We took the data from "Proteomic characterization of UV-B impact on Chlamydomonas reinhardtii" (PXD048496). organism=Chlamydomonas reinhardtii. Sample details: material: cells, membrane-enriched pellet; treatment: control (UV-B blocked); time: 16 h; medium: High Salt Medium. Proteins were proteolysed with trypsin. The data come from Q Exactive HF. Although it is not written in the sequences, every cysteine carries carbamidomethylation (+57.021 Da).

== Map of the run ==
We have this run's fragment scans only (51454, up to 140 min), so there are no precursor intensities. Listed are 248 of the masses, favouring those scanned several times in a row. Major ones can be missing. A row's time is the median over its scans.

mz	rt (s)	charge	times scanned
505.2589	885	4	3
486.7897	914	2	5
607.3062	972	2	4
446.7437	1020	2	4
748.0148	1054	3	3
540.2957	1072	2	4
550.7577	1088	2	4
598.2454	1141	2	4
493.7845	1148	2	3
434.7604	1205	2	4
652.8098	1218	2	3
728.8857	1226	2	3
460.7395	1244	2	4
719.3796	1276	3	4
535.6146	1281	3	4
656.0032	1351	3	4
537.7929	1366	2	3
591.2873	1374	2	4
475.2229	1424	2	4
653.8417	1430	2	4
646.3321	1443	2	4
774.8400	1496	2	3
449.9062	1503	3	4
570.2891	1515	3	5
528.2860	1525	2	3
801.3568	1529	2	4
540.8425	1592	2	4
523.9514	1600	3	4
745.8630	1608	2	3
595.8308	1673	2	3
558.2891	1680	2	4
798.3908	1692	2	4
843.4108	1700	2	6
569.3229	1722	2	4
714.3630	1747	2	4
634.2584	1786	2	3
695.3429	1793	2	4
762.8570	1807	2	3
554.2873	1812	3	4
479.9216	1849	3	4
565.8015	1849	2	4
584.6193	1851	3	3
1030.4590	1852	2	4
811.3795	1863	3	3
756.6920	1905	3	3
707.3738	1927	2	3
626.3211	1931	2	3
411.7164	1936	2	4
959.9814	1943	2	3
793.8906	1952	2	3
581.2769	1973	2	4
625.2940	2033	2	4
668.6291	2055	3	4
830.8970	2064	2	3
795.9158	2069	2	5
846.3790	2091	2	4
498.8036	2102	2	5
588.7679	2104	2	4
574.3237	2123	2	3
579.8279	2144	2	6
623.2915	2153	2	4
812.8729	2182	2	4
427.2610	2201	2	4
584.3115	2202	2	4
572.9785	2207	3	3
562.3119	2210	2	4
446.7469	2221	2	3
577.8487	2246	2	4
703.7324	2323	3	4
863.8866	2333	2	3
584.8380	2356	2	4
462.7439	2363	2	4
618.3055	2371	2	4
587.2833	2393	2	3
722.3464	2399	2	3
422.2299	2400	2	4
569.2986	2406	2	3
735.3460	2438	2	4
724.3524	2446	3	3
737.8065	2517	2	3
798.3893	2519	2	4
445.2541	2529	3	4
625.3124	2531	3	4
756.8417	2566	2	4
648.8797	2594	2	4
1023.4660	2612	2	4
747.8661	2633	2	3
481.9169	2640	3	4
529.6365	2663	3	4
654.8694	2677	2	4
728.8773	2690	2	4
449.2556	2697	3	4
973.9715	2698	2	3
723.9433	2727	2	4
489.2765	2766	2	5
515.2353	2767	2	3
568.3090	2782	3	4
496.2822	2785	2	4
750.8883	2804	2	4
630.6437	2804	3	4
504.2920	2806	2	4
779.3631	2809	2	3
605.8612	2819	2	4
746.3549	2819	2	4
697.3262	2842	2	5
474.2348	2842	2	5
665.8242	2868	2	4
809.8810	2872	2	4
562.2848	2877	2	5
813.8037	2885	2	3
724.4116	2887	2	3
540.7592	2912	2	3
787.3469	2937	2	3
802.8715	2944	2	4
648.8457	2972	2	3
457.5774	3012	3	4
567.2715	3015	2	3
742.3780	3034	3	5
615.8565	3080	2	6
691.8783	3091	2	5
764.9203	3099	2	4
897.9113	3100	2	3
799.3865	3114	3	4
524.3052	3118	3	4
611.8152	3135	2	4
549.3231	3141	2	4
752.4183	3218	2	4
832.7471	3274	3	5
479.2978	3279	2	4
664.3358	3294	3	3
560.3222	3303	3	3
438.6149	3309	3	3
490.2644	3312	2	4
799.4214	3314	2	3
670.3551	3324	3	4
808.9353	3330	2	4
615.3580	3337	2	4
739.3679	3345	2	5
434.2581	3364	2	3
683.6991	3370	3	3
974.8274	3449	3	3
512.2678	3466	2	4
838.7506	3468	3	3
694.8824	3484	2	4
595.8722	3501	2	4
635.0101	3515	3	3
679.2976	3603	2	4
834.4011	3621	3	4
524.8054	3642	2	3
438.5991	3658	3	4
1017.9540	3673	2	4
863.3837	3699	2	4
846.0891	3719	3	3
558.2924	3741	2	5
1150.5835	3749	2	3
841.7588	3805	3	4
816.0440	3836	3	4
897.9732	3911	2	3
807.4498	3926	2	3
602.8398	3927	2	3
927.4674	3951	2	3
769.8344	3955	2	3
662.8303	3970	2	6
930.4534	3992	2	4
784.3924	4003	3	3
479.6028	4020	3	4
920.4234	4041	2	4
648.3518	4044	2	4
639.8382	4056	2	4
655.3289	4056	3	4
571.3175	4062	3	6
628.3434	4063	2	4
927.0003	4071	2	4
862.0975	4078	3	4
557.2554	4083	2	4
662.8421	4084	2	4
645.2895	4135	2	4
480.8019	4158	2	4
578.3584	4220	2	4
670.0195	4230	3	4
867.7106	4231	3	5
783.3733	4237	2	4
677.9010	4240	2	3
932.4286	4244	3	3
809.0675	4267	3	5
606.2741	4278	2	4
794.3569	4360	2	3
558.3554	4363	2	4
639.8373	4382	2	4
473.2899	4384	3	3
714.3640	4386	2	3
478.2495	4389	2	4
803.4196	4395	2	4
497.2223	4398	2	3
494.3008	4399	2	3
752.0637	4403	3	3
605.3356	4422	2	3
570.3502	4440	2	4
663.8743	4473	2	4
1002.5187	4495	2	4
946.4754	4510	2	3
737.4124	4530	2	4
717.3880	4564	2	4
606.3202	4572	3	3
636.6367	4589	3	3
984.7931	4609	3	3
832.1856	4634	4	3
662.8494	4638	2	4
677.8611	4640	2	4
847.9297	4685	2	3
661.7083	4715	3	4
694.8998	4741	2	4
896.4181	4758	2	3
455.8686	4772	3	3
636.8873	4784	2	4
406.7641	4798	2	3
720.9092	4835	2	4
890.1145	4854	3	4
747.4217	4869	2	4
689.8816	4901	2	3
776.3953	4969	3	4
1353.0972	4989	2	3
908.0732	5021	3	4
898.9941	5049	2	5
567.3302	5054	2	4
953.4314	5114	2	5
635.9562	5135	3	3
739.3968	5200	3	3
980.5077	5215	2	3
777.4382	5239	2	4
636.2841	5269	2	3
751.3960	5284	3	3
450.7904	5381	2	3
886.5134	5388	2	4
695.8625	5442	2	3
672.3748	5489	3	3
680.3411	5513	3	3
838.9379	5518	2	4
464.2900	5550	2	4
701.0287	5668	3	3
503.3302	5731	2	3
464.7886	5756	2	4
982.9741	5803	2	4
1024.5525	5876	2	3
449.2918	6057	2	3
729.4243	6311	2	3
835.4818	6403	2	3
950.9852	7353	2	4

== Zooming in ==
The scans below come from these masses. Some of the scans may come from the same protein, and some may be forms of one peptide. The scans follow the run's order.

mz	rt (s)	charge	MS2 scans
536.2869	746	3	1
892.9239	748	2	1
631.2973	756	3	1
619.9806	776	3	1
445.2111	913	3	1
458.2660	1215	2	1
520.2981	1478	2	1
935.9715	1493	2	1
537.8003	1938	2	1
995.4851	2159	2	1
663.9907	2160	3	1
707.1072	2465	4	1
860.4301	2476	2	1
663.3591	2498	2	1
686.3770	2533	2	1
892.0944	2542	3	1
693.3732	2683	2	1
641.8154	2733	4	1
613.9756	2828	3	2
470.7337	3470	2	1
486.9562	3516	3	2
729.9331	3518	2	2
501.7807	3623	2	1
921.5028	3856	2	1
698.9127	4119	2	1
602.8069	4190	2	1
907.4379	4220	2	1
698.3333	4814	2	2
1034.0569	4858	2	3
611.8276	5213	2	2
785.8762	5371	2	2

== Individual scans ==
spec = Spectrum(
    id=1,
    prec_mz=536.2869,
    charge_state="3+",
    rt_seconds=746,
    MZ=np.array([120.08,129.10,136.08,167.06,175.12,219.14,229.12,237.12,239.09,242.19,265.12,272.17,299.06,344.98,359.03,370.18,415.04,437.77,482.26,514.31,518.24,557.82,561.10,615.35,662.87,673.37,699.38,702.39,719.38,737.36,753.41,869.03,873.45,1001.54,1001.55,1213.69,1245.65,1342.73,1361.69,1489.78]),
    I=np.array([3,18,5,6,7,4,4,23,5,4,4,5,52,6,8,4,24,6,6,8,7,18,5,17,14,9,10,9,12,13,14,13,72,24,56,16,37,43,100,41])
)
Labelled peaks: 175.12 -> y1 +R; 272.17 -> y2 +P; 514.31 -> y4 +KN; 615.35 -> y5 +T; 873.45 -> y7 +EE; 1001.54 -> y8 +K; 557.82 -> y9^2+ +L; 1213.69 -> y10 +V; 1342.73 -> y11 +E; 753.41 -> y12^2+ +Y; 265.12 -> b2 +TY; 662.87 -> y11-H2O^2+; 237.12 -> a2; 136.08 -> imm Y
Candidates:
  TYEVLKEETKNPR - 0.99

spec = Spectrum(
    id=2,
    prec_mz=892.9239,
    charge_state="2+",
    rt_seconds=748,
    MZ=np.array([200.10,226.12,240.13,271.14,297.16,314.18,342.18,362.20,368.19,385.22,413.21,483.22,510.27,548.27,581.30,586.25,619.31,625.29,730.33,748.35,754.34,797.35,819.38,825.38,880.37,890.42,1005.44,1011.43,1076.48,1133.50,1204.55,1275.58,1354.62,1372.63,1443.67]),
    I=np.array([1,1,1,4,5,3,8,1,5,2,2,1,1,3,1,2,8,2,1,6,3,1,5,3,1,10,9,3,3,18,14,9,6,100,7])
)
Labelled peaks: 362.20 -> y4; 548.27 -> y6 +GE; 619.31 -> y7 +A; 748.35 -> y8 +E; 819.38 -> y9 +A; 890.42 -> y10 +A; 1005.44 -> y11 +D; 1076.48 -> y12 +A; 1133.50 -> y13 +G; 1204.55 -> y14 +A; 1275.58 -> y15 +A; 1372.63 -> y16 +P; 1443.67 -> y17 +A; 200.10 -> b3 +GAA; 271.14 -> b4 +A; 342.18 -> b5 +A; 413.21 -> b6 +A; 510.27 -> b7 +P; 581.30 -> b8 +A; 730.33 -> y8-H2O; 1354.62 -> y16-H2O; 314.18 -> a5; 385.22 -> a6; 240.13 -> int. AAP; 297.16 -> int. PAAG; 368.19 -> int. PAAGA; 483.22 -> int. PAAGAD
Candidates:
  GAAAAAPAAGADAAEAGEGSAK - 0.99

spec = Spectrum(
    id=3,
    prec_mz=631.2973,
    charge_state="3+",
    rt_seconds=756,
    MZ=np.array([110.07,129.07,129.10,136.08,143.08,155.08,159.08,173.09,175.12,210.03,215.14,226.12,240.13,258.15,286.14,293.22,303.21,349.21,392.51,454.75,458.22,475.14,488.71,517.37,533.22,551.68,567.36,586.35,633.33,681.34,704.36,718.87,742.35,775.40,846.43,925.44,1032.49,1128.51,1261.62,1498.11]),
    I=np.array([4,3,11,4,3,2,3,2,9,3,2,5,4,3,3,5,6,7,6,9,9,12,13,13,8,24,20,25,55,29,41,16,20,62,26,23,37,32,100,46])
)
Labelled peaks: 175.12 -> y1 +R; 303.21 -> y2 +K; 633.33 -> y5 +SNE; 704.36 -> y6 +A; 775.40 -> y7 +A; 846.43 -> y8 +A; 1032.49 -> y10 +DA; 286.14 -> int. DAV
Candidates:
  MDKAEDAVDAAAASNEKR - 0.90

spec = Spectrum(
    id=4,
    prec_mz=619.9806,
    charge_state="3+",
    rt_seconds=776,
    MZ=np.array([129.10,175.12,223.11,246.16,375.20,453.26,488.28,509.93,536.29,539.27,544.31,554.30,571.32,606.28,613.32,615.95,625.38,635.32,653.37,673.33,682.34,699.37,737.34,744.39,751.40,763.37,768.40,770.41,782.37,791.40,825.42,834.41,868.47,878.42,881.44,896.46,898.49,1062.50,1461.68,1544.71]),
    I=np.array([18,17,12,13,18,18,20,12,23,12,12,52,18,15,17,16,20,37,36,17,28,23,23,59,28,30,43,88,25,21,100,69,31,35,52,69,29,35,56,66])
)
Labelled peaks: 175.12 -> y1 +R; 246.16 -> y2 +A; 375.20 -> y3 +E; 488.28 -> y4 +L; 635.32 -> y5 +M[Oxidation]; 763.37 -> y6 +Q; 834.41 -> y7 +A; 453.26 -> b5; 554.30 -> b6 +T; 653.37 -> b7 +V; 768.40 -> b8 +N[Deamidated]; 825.42 -> b9 +G; 896.46 -> b10 +A; 571.32 -> y5-CH4SO; 536.29 -> b6-H2O; 539.27 -> b12-H2O^2+
Candidates:
  RPAGATVN[Deamidated]GAQAQM[Oxidation]LEAR - 0.99

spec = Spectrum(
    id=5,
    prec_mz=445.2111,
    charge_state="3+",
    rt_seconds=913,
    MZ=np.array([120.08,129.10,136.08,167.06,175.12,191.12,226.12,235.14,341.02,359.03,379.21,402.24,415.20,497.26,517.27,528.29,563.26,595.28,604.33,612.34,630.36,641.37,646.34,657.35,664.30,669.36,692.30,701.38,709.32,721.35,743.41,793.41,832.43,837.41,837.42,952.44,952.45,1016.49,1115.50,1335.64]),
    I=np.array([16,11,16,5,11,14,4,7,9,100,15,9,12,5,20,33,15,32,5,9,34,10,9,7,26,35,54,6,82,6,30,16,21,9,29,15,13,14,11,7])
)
Labelled peaks: 175.12 -> y1 +R; 379.21 -> y3 +GF; 595.28 -> y5 +SE; 709.32 -> y6 +N; 837.42 -> y7 +K; 952.45 -> y8 +D; 1115.50 -> y9 +Y; 692.30 -> y6-NH3; 191.12 -> a2; 120.08 -> imm F; 136.08 -> imm Y
Candidates:
  AFYDKNSEGFR - 0.99

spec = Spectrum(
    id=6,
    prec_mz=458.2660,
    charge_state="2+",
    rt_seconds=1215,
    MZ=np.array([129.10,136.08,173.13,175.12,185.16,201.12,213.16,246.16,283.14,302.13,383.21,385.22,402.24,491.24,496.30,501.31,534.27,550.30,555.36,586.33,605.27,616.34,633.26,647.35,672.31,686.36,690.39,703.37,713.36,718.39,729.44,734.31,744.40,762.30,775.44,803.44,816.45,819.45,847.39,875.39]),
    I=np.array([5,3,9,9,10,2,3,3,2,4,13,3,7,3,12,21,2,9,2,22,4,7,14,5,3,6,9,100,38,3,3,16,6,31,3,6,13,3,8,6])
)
Labelled peaks: 175.12 -> y1 +R; 402.24 -> y4 +LGG; 501.31 -> y5 +V; 616.34 -> y6 +D; 703.37 -> y7 +S; 816.45 -> y8 +I; 213.16 -> b2 +VI; 385.22 -> y4-NH3; 185.16 -> a2; 173.13 -> int. IS-CO; 201.12 -> int. IS; 302.13 -> int. SDV
Candidates:
  VISDVLGGR - 0.99

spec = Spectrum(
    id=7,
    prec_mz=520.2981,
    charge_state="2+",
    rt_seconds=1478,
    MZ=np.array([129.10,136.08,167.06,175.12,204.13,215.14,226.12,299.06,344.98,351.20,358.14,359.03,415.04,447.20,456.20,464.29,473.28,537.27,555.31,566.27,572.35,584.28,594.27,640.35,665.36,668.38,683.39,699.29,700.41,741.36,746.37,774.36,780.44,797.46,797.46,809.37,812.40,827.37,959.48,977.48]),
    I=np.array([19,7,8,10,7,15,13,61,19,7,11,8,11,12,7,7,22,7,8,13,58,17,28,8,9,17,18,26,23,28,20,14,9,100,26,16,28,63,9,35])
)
Labelled peaks: 175.12 -> y1 +R; 473.28 -> y4 +LGQ; 572.35 -> y5 +V; 700.41 -> y6 +Q; 797.46 -> y7 +P; 683.39 -> y6-NH3; 780.44 -> y7-NH3; 215.14 -> a2
Candidates:
  ELPQVLGQR - 0.99

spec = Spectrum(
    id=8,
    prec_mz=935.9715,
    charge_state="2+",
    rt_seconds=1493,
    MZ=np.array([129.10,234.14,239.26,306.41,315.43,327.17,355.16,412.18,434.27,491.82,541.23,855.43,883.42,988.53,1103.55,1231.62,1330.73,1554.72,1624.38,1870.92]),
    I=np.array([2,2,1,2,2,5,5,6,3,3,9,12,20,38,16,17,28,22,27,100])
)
Labelled peaks: 234.14 -> y2 +SK; 434.27 -> y4 +TV; 988.53 -> y9; 1103.55 -> y10 +D; 1330.73 -> y12 +VK; 355.16 -> b4; 412.18 -> b5 +G; 541.23 -> b6 +E; 883.42 -> b9 +VKD; 129.10 -> y1-H2O; 327.17 -> a4
Candidates:
  [Gln->pyro-Glu]-QGSVGEVKDPITNETVSK - 0.90

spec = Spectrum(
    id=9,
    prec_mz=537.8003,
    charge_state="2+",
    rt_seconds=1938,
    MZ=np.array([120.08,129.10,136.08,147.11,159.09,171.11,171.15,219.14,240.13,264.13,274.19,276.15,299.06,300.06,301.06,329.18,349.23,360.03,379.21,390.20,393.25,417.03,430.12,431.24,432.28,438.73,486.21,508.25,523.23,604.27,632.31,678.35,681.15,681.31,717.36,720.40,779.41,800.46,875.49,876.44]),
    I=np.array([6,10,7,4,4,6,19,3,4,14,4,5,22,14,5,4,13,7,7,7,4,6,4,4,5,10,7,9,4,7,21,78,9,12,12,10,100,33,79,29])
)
Labelled peaks: 379.21 -> y3 +FGR; 508.25 -> y4 +E; 678.35 -> y6 +GL; 779.41 -> y7 +T; 390.20 -> y7^2+; 876.44 -> y8 +P; 438.73 -> y8^2+; 171.15 -> a2; 171.11 -> int. GL; 120.08 -> imm F
Candidates:
  VVPTGLEFGR - 0.99

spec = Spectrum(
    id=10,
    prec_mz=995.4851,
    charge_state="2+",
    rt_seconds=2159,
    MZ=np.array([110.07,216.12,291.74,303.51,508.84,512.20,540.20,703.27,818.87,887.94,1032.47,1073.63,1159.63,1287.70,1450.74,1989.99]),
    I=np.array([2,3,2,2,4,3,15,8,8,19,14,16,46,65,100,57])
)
Labelled peaks: 1159.63 -> y11; 1287.70 -> y12 +Q; 1450.74 -> y13 +Y; 540.20 -> b5; 703.27 -> b6 +Y; 110.07 -> imm H
Candidates:
  [Acetyl]-SSDAHYQSAASLVQTVQR - 0.60
  something else - 0.40

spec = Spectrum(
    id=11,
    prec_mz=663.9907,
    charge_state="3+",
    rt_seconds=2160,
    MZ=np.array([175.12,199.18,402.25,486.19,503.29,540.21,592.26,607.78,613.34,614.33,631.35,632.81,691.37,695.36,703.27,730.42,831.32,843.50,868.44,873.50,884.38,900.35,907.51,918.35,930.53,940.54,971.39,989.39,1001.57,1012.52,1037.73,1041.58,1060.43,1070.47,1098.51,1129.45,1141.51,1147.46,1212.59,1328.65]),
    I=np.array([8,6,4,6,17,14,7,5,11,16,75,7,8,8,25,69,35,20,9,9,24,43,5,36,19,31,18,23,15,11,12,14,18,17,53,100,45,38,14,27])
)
Labelled peaks: 175.12 -> y1 +R; 402.25 -> y3 +VQ; 503.29 -> y4 +T; 631.35 -> y5 +Q; 730.42 -> y6 +V; 843.50 -> y7 +L; 930.53 -> y8 +S; 1001.57 -> y9 +A; 540.21 -> b5; 703.27 -> b6 +Y; 831.32 -> b7 +Q; 918.35 -> b8 +S; 989.39 -> b9 +A; 1060.43 -> b10 +A; 1147.46 -> b11 +S; 613.34 -> y5-H2O; 614.33 -> y5-NH3; 900.35 -> b8-H2O; 971.39 -> b9-H2O; 486.19 -> b9-H2O^2+; 1129.45 -> b11-H2O
Candidates:
  [Acetyl]-SSDAHYQSAASLVQTVQR - 0.99

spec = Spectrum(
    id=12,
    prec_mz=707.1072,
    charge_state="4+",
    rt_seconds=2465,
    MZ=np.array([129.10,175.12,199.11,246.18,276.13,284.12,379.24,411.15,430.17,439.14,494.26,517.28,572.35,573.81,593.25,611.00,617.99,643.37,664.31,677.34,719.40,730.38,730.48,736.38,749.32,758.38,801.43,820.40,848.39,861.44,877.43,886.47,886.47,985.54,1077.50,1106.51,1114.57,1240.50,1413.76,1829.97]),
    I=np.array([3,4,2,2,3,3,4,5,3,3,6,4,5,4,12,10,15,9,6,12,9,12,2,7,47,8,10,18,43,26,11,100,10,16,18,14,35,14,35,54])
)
Labelled peaks: 175.12 -> y1 +R; 886.47 -> y8; 985.54 -> y9 +V; 1114.57 -> y10 +E; 719.40 -> y13^2+ +PLL; 749.32 -> b7; 848.39 -> b8 +V; 593.25 -> b11-NH3^2+; 284.12 -> int. PDA; 494.26 -> int. PDAPL
Candidates:
  ADRDYAGVQEPDAPLLEVPGQDKVSR - 0.90

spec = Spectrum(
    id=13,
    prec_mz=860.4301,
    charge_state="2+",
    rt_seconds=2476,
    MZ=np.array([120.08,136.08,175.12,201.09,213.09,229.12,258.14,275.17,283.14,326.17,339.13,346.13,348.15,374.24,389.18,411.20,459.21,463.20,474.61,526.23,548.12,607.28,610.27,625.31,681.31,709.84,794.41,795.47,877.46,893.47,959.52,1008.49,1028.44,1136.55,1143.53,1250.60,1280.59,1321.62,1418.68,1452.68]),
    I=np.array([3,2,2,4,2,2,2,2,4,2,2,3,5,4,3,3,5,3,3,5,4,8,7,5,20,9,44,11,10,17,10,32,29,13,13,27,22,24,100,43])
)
Labelled peaks: 175.12 -> y1 +R; 463.20 -> y3 +QC; 610.27 -> y4 +F; 681.31 -> y5 +A; 794.41 -> y6 +L; 893.47 -> y7 +V; 1008.49 -> y8 +D; 1136.55 -> y9 +Q; 1250.60 -> y10 +N; 1321.62 -> y11 +A; 1418.68 -> y12 +P; 709.84 -> y12^2+; 283.14 -> int. PAN; 411.20 -> int. PANQ; 526.23 -> int. PANQD; 120.08 -> imm F
Candidates:
  STLPANQDVLAFQCR - 0.99

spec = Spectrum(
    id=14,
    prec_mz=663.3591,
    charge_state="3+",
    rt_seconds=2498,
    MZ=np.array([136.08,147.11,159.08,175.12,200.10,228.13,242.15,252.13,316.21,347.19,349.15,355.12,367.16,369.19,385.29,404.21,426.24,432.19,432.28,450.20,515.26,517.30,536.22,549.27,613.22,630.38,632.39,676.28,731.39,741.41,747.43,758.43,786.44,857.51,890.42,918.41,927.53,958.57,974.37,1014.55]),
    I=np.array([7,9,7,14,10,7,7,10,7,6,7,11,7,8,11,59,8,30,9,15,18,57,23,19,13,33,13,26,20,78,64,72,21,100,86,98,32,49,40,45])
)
Labelled peaks: nothing assigned
Candidates: unknown

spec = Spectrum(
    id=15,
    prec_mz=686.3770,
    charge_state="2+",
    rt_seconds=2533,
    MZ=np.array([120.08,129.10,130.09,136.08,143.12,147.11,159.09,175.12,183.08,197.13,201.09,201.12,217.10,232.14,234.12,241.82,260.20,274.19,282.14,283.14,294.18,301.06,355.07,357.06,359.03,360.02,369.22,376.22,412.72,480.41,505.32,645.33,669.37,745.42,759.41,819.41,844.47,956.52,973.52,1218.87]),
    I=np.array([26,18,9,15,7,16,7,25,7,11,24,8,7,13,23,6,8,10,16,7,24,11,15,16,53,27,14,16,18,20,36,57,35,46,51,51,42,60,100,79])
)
Labelled peaks: 147.11 -> y1 +K; 376.22 -> y4 +SAA; 745.42 -> y7 +IQQ; 973.52 -> y9 +DL; 201.09 -> b2 +EA; 129.10 -> y1-H2O; 130.09 -> y1-NH3; 201.12 -> y2-NH3; 183.08 -> b2-H2O; 282.14 -> b3-H2O
Candidates:
  EAVVDLIQQSAAK - 0.85
  something else - 0.15

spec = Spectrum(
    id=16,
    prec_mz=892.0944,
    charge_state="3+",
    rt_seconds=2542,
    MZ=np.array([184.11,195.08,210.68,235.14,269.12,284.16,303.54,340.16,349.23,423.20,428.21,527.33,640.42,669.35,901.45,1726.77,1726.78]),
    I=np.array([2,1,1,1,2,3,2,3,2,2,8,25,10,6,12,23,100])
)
Labelled peaks: 527.33 -> y5; 640.42 -> y6 +I; 269.12 -> b3 +NPG; 340.16 -> b4 +A; 195.08 -> b2-NH3; 184.11 -> a2
Candidates:
  NPGAVCLVHPTCGPTQDDDIPGVVR - 0.60
  something else - 0.40

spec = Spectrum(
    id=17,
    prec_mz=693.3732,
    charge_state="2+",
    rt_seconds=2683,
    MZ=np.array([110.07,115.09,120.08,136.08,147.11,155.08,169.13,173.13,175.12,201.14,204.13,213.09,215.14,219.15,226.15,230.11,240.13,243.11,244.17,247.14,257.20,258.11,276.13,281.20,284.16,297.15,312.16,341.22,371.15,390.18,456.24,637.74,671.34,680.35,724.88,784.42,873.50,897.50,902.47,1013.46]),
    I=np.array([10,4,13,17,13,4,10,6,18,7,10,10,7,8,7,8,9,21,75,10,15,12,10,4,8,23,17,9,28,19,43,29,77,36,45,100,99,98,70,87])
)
Labelled peaks: 147.11 -> y1 +K; 244.17 -> y2 +P; 456.24 -> y4 +PD; 671.34 -> y7 +GSA; 784.42 -> y8 +L; 897.50 -> y9 +L; 243.11 -> b3 +GGQ; 390.18 -> b4 +F; 226.15 -> y2-H2O; 213.09 -> int. PD; 219.15 -> int. FV-CO; 247.14 -> int. FV; 276.13 -> int. QF; 371.15 -> int. SAPD; 120.08 -> imm F
Candidates:
  GGQFVLLGSAPDPK - 0.99

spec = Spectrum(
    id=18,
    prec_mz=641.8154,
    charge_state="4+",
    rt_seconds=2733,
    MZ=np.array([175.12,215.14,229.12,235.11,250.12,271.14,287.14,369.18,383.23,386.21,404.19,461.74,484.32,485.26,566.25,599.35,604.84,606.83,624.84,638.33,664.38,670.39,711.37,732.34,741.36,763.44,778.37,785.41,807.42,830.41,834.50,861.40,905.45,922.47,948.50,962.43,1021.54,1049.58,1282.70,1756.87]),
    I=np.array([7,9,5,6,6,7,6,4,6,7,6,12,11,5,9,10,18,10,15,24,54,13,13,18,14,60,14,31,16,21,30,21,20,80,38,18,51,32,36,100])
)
Labelled peaks: 175.12 -> y1 +R; 484.32 -> y4 +LVP; 599.35 -> y5 +D; 670.39 -> y6 +A; 785.41 -> y7 +D; 922.47 -> y8 +H; 461.74 -> y8^2+; 1021.54 -> y9 +V; 830.41 -> y14^2+; 1756.87 -> y15 +P; 905.45 -> b8; 215.14 -> a2; 229.12 -> int. VE
Candidates:
  ELVEEAHPYCTTIVHDADLVPR - 0.90

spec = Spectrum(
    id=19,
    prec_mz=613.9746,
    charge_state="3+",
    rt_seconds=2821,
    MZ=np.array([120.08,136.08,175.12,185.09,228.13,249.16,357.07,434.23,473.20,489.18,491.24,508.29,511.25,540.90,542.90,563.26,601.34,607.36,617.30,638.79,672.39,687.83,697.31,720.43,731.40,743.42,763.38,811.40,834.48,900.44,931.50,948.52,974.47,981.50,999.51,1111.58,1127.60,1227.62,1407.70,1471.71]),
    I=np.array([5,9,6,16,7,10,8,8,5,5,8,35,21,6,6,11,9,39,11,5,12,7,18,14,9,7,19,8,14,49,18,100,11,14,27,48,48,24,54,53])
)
Labelled peaks: 434.23 -> y4; 563.26 -> y5 +E; 763.38 -> y7 +SI; 900.44 -> y8 +H; 999.51 -> y9 +V; 1227.62 -> y11 +VE; 687.83 -> y12^2+ +M[Oxidation]; 1471.71 -> y13 +P; 185.09 -> b2 +[Acetyl]-AA; 981.50 -> y9-H2O; 1407.70 -> y13-CH4SO; 228.13 -> a3; 473.20 -> int. PM[Oxidation]VE
Candidates:
  [Acetyl]-AAAIPM[Oxidation]VEVHSIETGEK - 0.99
Likely interfering peptide: IYNNLVGYIR/2 at m/z 612.84, with 175.12 -> y1; 508.29 -> y4; 607.36 -> y5; 834.48 -> y7; 948.52 -> y8

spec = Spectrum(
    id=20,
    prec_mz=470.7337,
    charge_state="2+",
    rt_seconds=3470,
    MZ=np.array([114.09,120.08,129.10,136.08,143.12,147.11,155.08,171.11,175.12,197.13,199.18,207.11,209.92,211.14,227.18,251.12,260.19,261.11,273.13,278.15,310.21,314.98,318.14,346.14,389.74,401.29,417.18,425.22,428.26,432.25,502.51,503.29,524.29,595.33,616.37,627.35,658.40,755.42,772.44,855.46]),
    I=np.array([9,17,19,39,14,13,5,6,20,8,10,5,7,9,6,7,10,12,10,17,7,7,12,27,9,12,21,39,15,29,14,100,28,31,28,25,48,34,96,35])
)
Labelled peaks: 147.11 -> y1 +K; 278.15 -> y2 +M; 425.22 -> y3 +F; 524.29 -> y4 +V; 595.33 -> y5 +A; 346.14 -> b3 +[Gln->pyro-Glu]-QAY; 417.18 -> b4 +A; 129.10 -> y1-H2O; 155.08 -> a2; 318.14 -> a3; 120.08 -> imm F; 136.08 -> imm Y
Candidates:
  [Gln->pyro-Glu]-QAYAVFMK - 0.99

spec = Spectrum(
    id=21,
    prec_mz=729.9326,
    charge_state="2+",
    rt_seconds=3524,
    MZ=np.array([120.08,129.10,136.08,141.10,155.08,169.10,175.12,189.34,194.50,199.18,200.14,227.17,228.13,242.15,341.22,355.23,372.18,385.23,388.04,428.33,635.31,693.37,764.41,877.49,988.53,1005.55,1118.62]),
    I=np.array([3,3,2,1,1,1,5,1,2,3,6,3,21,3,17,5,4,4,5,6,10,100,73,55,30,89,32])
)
Labelled peaks: 175.12 -> y1 +R; 693.37 -> y7; 764.41 -> y8 +A; 877.49 -> y9 +L; 1005.55 -> y10 +Q; 1118.62 -> y11 +L; 228.13 -> b2 +LN; 341.22 -> b3 +L; 988.53 -> y10-NH3; 200.14 -> a2; 141.10 -> int. AP-CO; 155.08 -> int. PG; 169.10 -> int. AP; 199.18 -> int. LL-CO; 227.17 -> int. LL; 242.15 -> int. LQ; 355.23 -> int. LLQ
Candidates:
  LNLLQLAPGGHLGR - 0.99

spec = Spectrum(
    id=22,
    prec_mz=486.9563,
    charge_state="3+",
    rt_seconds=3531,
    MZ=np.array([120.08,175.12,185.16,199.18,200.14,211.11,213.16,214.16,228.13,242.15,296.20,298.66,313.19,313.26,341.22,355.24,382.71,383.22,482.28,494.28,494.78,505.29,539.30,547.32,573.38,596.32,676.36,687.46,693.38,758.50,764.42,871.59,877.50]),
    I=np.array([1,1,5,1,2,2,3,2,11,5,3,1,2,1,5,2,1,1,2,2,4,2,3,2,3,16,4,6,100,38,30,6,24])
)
The same neutral mass as scan 21, at another charge and at about the same time. The peaks in common include that scan's b2, b3, y1, y7, y8 and y9.
Labelled peaks: 175.12 -> y1 +R; 482.28 -> y4 +HLG; 539.30 -> y5 +G; 596.32 -> y6 +G; 298.66 -> y6^2+; 693.38 -> y7 +P; 764.42 -> y8 +A; 382.71 -> y8^2+; 877.50 -> y9 +L; 228.13 -> b2 +LN; 341.22 -> b3 +L; 211.11 -> b2-NH3; 200.14 -> a2; 242.15 -> int. LQ; 313.19 -> int. QLA; 355.24 -> int. LLQ
Candidates:
  LNLLQLAPGGHLGR - 0.99

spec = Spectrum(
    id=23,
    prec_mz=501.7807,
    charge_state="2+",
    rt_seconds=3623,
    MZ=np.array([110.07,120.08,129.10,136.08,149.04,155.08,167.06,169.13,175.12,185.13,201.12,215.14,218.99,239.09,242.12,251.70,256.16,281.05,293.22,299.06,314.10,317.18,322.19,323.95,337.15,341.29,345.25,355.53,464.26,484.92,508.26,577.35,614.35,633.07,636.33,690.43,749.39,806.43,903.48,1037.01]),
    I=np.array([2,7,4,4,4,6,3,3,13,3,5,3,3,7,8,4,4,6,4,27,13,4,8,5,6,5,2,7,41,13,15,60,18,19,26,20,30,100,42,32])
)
Labelled peaks: 175.12 -> y1 +R; 322.19 -> y2 +F; 508.26 -> y3 +W; 636.33 -> y4 +Q; 806.43 -> y6 +GL; 903.48 -> y7 +P; 169.13 -> a2; 120.08 -> imm F
Candidates:
  VPGLQWFR - 0.99

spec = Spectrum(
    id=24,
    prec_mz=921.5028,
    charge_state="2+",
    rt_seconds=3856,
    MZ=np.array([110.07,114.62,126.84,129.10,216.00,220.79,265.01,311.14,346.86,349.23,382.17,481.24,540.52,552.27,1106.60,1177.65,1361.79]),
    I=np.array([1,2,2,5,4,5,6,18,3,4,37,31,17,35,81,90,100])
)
Labelled peaks: 1106.60 -> y12; 1177.65 -> y13 +A; 1361.79 -> y15 +AL; 311.14 -> b3 +[Gln->pyro-Glu]-QQA; 382.17 -> b4 +A; 481.24 -> b5 +V; 552.27 -> b6 +A; 110.07 -> imm H
Candidates:
  [Gln->pyro-Glu]-QQAAVALASLAAAHPAAAAR - 0.90

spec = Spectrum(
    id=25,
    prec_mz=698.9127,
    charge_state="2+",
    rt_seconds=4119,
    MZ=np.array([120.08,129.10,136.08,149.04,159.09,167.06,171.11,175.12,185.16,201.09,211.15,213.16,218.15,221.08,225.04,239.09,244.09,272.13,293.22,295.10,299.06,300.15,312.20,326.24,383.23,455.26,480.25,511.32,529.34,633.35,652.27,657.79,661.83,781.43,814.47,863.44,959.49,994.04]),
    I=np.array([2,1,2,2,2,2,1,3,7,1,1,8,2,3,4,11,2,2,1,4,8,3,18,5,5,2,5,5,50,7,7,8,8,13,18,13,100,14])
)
Labelled peaks: 218.15 -> y2 +AK; 529.34 -> y5 +PTI; 814.47 -> y7 +WV; 213.16 -> b2 +VL; 129.10 -> y1-H2O; 511.32 -> y5-H2O; 185.16 -> a2; 300.15 -> int. VAE; 383.23 -> int. PTIA; 159.09 -> imm W
Candidates:
  VLVAEAWVPTIAK - 0.90

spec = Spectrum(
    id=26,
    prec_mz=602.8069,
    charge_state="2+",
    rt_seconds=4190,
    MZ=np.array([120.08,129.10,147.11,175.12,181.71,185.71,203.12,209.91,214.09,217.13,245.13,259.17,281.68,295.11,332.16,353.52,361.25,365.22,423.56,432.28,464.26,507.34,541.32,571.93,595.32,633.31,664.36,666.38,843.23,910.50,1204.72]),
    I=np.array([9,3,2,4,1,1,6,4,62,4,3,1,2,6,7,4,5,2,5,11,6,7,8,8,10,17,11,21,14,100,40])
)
Labelled peaks: 147.11 -> y1 +K; 361.25 -> y3 +TL; 432.28 -> y4 +A; 666.38 -> y6 +SF; 910.50 -> y8 +PF; 295.11 -> b2 +FM[Oxidation]; 129.10 -> y1-H2O; 217.13 -> int. PF-CO; 245.13 -> int. PF; 332.16 -> int. PFS; 120.08 -> imm F
Candidates:
  FM[Oxidation]PFSFATLK - 0.99

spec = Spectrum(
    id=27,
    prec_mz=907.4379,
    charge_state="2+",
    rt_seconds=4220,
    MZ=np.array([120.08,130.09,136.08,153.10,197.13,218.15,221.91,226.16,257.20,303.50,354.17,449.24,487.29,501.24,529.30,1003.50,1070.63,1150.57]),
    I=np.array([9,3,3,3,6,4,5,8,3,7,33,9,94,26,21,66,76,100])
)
Labelled peaks: 487.29 -> y4; 1003.50 -> y9; 1150.57 -> y10 +F; 354.17 -> b3 +[Gln->pyro-Glu]-QIE; 501.24 -> b4 +F; 130.09 -> y1-NH3; 197.13 -> a2; 226.16 -> int. PK; 120.08 -> imm F; 136.08 -> imm Y
Candidates:
  [Gln->pyro-Glu]-QIEFYFSDSNLPKDK - 0.90

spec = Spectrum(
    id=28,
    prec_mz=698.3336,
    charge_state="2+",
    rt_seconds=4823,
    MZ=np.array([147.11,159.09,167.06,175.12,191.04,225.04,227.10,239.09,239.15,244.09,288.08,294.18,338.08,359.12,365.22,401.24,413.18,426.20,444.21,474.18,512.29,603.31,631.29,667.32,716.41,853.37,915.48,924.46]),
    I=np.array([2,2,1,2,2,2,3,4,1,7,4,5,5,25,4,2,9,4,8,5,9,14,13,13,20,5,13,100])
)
Labelled peaks: 147.11 -> y1 +K; 294.18 -> y2 +F; 365.22 -> y3 +A; 512.29 -> y4 +F; 924.46 -> y7 +PEW; 244.09 -> b3 +AGD; 359.12 -> b4 +D; 227.10 -> int. PE; 288.08 -> int. GDD; 413.18 -> int. PEW; 631.29 -> int. PEWFA; 159.09 -> imm W
Candidates:
  AGDDIPEWFAFK - 0.99

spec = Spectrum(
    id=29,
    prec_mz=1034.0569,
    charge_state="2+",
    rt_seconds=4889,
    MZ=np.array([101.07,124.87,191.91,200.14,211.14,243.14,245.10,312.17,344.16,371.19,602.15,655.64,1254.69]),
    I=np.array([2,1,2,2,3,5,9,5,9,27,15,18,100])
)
Labelled peaks: 1254.69 -> y12; 243.14 -> b2 +IE; 371.19 -> b3 +Q; 211.14 -> int. PL; 245.10 -> int. PM[Oxidation]; 344.16 -> int. VPM[Oxidation]; 101.07 -> imm Q
Candidates:
  IEQVPM[Oxidation]VPLVLDDAVEGVK - 0.60
  something else - 0.40

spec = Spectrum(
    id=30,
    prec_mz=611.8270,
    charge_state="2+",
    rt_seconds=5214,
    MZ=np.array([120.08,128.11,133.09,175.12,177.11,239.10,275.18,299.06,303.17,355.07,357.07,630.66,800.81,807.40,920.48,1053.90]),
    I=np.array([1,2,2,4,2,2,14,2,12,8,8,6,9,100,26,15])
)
Labelled peaks: 807.40 -> y9; 920.48 -> y10 +L; 303.17 -> b3 +SSK; 275.18 -> a3
Candidates:
  SSKLAGGVSGMTK - 0.30
  something else - 0.70

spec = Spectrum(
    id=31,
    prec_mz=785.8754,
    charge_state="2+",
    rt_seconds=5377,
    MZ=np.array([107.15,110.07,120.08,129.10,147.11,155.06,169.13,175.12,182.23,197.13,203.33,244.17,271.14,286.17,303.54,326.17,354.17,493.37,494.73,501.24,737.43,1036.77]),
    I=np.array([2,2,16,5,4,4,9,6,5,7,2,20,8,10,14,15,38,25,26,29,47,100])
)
Against scan 27, this peptide measures about 243.12 Da lighter. The peaks in common include scan 27's b3 and b4. Moved by the same mass: scan 27's y4 to 244.17 (y2 here).
Labelled peaks: 147.11 -> y1 +K; 244.17 -> y2 +P; 354.17 -> b3 +[Gln->pyro-Glu]-QIE; 501.24 -> b4 +F; 129.10 -> y1-H2O; 197.13 -> a2; 326.17 -> a3; 120.08 -> imm F
Candidates:
  [Gln->pyro-Glu]-QIEFYFSDSNLPK - 0.75
  something else - 0.25

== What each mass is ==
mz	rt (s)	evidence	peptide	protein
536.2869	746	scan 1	TYEVLKEETKNPR	sulfate adenylyltransferase (A0A2K3DZ59)
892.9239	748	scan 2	GAAAAAPAAGADAAEAGEGSAK	SAM-dependent MTase RsmB/NOP-type domain-containing protein (A0A2K3DNJ8)
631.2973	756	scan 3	MDKAEDAVDAAAASNEKR	Fungal lipase-type domain-containing protein (A0A2K3DE56)
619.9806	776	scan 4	RPAGATVN[Deamidated]GAQAQM[Oxidation]LEAR	starch synthase (A0A2K3DPQ2)
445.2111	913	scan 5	AFYDKNSEGFR	Uncharacterized protein (A8JBE2)
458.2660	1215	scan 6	VISDVLGGR	Lupus La protein (A0A2K3CQH8)
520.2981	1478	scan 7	ELPQVLGQR	SAM-dependent MTase RsmB/NOP-type domain-containing protein (A0A2K3DNJ8)
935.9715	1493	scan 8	[Gln->pyro-Glu]-QGSVGEVKDPITNETVSK	V-type proton ATPase subunit a (A8J1K0)
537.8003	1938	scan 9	VVPTGLEFGR	SAM-dependent MTase RsmB/NOP-type domain-containing protein (A0A2K3DNJ8)
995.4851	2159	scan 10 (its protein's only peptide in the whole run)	[Acetyl]-SSDAHYQSAASLVQTVQR (uncertain)	dolichyl-diphosphooligosaccharide--protein glycotransferase (A0A2K3DJV9), if the peptide is right (rests on one peptide)
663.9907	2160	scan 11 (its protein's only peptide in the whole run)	[Acetyl]-SSDAHYQSAASLVQTVQR	dolichyl-diphosphooligosaccharide--protein glycotransferase (A0A2K3DJV9) (rests on one peptide)
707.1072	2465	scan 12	ADRDYAGVQEPDAPLLEVPGQDKVSR	V-type proton ATPase subunit a (A8J1K0)
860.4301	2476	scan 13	STLPANQDVLAFQCR	sulfate adenylyltransferase (A0A2K3DZ59)
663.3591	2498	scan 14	not assigned	-
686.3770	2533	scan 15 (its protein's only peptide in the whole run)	EAVVDLIQQSAAK	Uncharacterized protein (A8J2J1) (rests on one peptide)
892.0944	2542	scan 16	NPGAVCLVHPTCGPTQDDDIPGVVR (uncertain)	sulfate adenylyltransferase (A0A2K3DZ59), if the peptide is right
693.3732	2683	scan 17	GGQFVLLGSAPDPK	starch synthase (A0A2K3DPQ2)
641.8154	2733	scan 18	ELVEEAHPYCTTIVHDADLVPR	Fungal lipase-type domain-containing protein (A0A2K3DE56)
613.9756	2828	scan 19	[Acetyl]-AAAIPM[Oxidation]VEVHSIETGEK	Large ribosomal subunit protein uL4 C-terminal domain-containing protein (A8J0I0)
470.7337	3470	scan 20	[Gln->pyro-Glu]-QAYAVFMK	Large ribosomal subunit protein uL4 C-terminal domain-containing protein (A8J0I0)
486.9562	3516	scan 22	LNLLQLAPGGHLGR	Large ribosomal subunit protein uL4 C-terminal domain-containing protein (A8J0I0)
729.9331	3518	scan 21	LNLLQLAPGGHLGR	Large ribosomal subunit protein uL4 C-terminal domain-containing protein (A8J0I0)
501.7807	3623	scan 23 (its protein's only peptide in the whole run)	VPGLQWFR	Uncharacterized protein (A0A2K3CUY6) (rests on one peptide)
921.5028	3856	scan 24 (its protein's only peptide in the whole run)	[Gln->pyro-Glu]-QQAAVALASLAAAHPAAAAR	Uncharacterized protein (A0A2K3CUV0) (rests on one peptide)
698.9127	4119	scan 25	VLVAEAWVPTIAK	V-type proton ATPase subunit a (A8J1K0)
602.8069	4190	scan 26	FM[Oxidation]PFSFATLK	V-type proton ATPase subunit a (A8J1K0)
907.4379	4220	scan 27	[Gln->pyro-Glu]-QIEFYFSDSNLPKDK	Lupus La protein (A0A2K3CQH8)
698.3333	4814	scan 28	AGDDIPEWFAFK	sulfate adenylyltransferase (A0A2K3DZ59)
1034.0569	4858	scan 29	IEQVPM[Oxidation]VPLVLDDAVEGVK (uncertain)	Large ribosomal subunit protein uL4 C-terminal domain-containing protein (A8J0I0), if the peptide is right
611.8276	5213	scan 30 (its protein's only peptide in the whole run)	SSKLAGGVSGMTK (only a guess)	Glycosyltransferase family 92 protein (A0A2K3E207), if the peptide is right (rests on one peptide)
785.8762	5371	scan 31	[Gln->pyro-Glu]-QIEFYFSDSNLPK (uncertain)	Lupus La protein (A0A2K3CQH8), if the peptide is right

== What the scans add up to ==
- Scans 1, 13 and 28: 3 peptides of sulfate adenylyltransferase (CHLRE_03g203850v5, A0A2K3DZ59). These scans cover residues 248-262, 311-323 and 436-447 of its 462 residues. Scan 16 may belong here too.
- Scans 2, 7 and 9: 3 peptides of SAM-dependent MTase RsmB/NOP-type domain-containing protein (CHLRE_06g273413v5, A0A2K3DNJ8). These scans cover residues 476-484, 571-580 and 761-782 of its 900 residues.
- Scans 3 and 18: 2 peptides of Fungal lipase-type domain-containing protein (CHLRE_09g390615v5, A0A2K3DE56). These scans cover residues 314-335 and 402-419 of its 483 residues.
- Scans 4 and 17: 2 peptides of starch synthase (CHLRE_06g282000v5, A0A2K3DPQ2). These scans cover residues 257-274 and 1079-1092 of its 1255 residues.
- Scans 6 and 27: 2 peptides of Lupus La protein (CHLRE_17g724200v5, A0A2K3CQH8). These scans cover residues 16-30 and 337-345 of its 468 residues. Scan 31 may belong here too.
- Scans 8, 12, 25 and 26: 4 peptides of V-type proton ATPase subunit a (CHLRE_09g402500v5, A8J1K0). These scans cover residues 154-179, 211-228, 329-341 and 845-854 of its 862 residues.
- Scans 19, 20, 21 and 22: 3 peptides of Large ribosomal subunit protein uL4 C-terminal domain-containing protein (CHLRE_09g397697v5, A8J0I0). These scans cover residues 2-18, 50-57 and 235-248 of its 410 residues. Scan 29 may belong here too.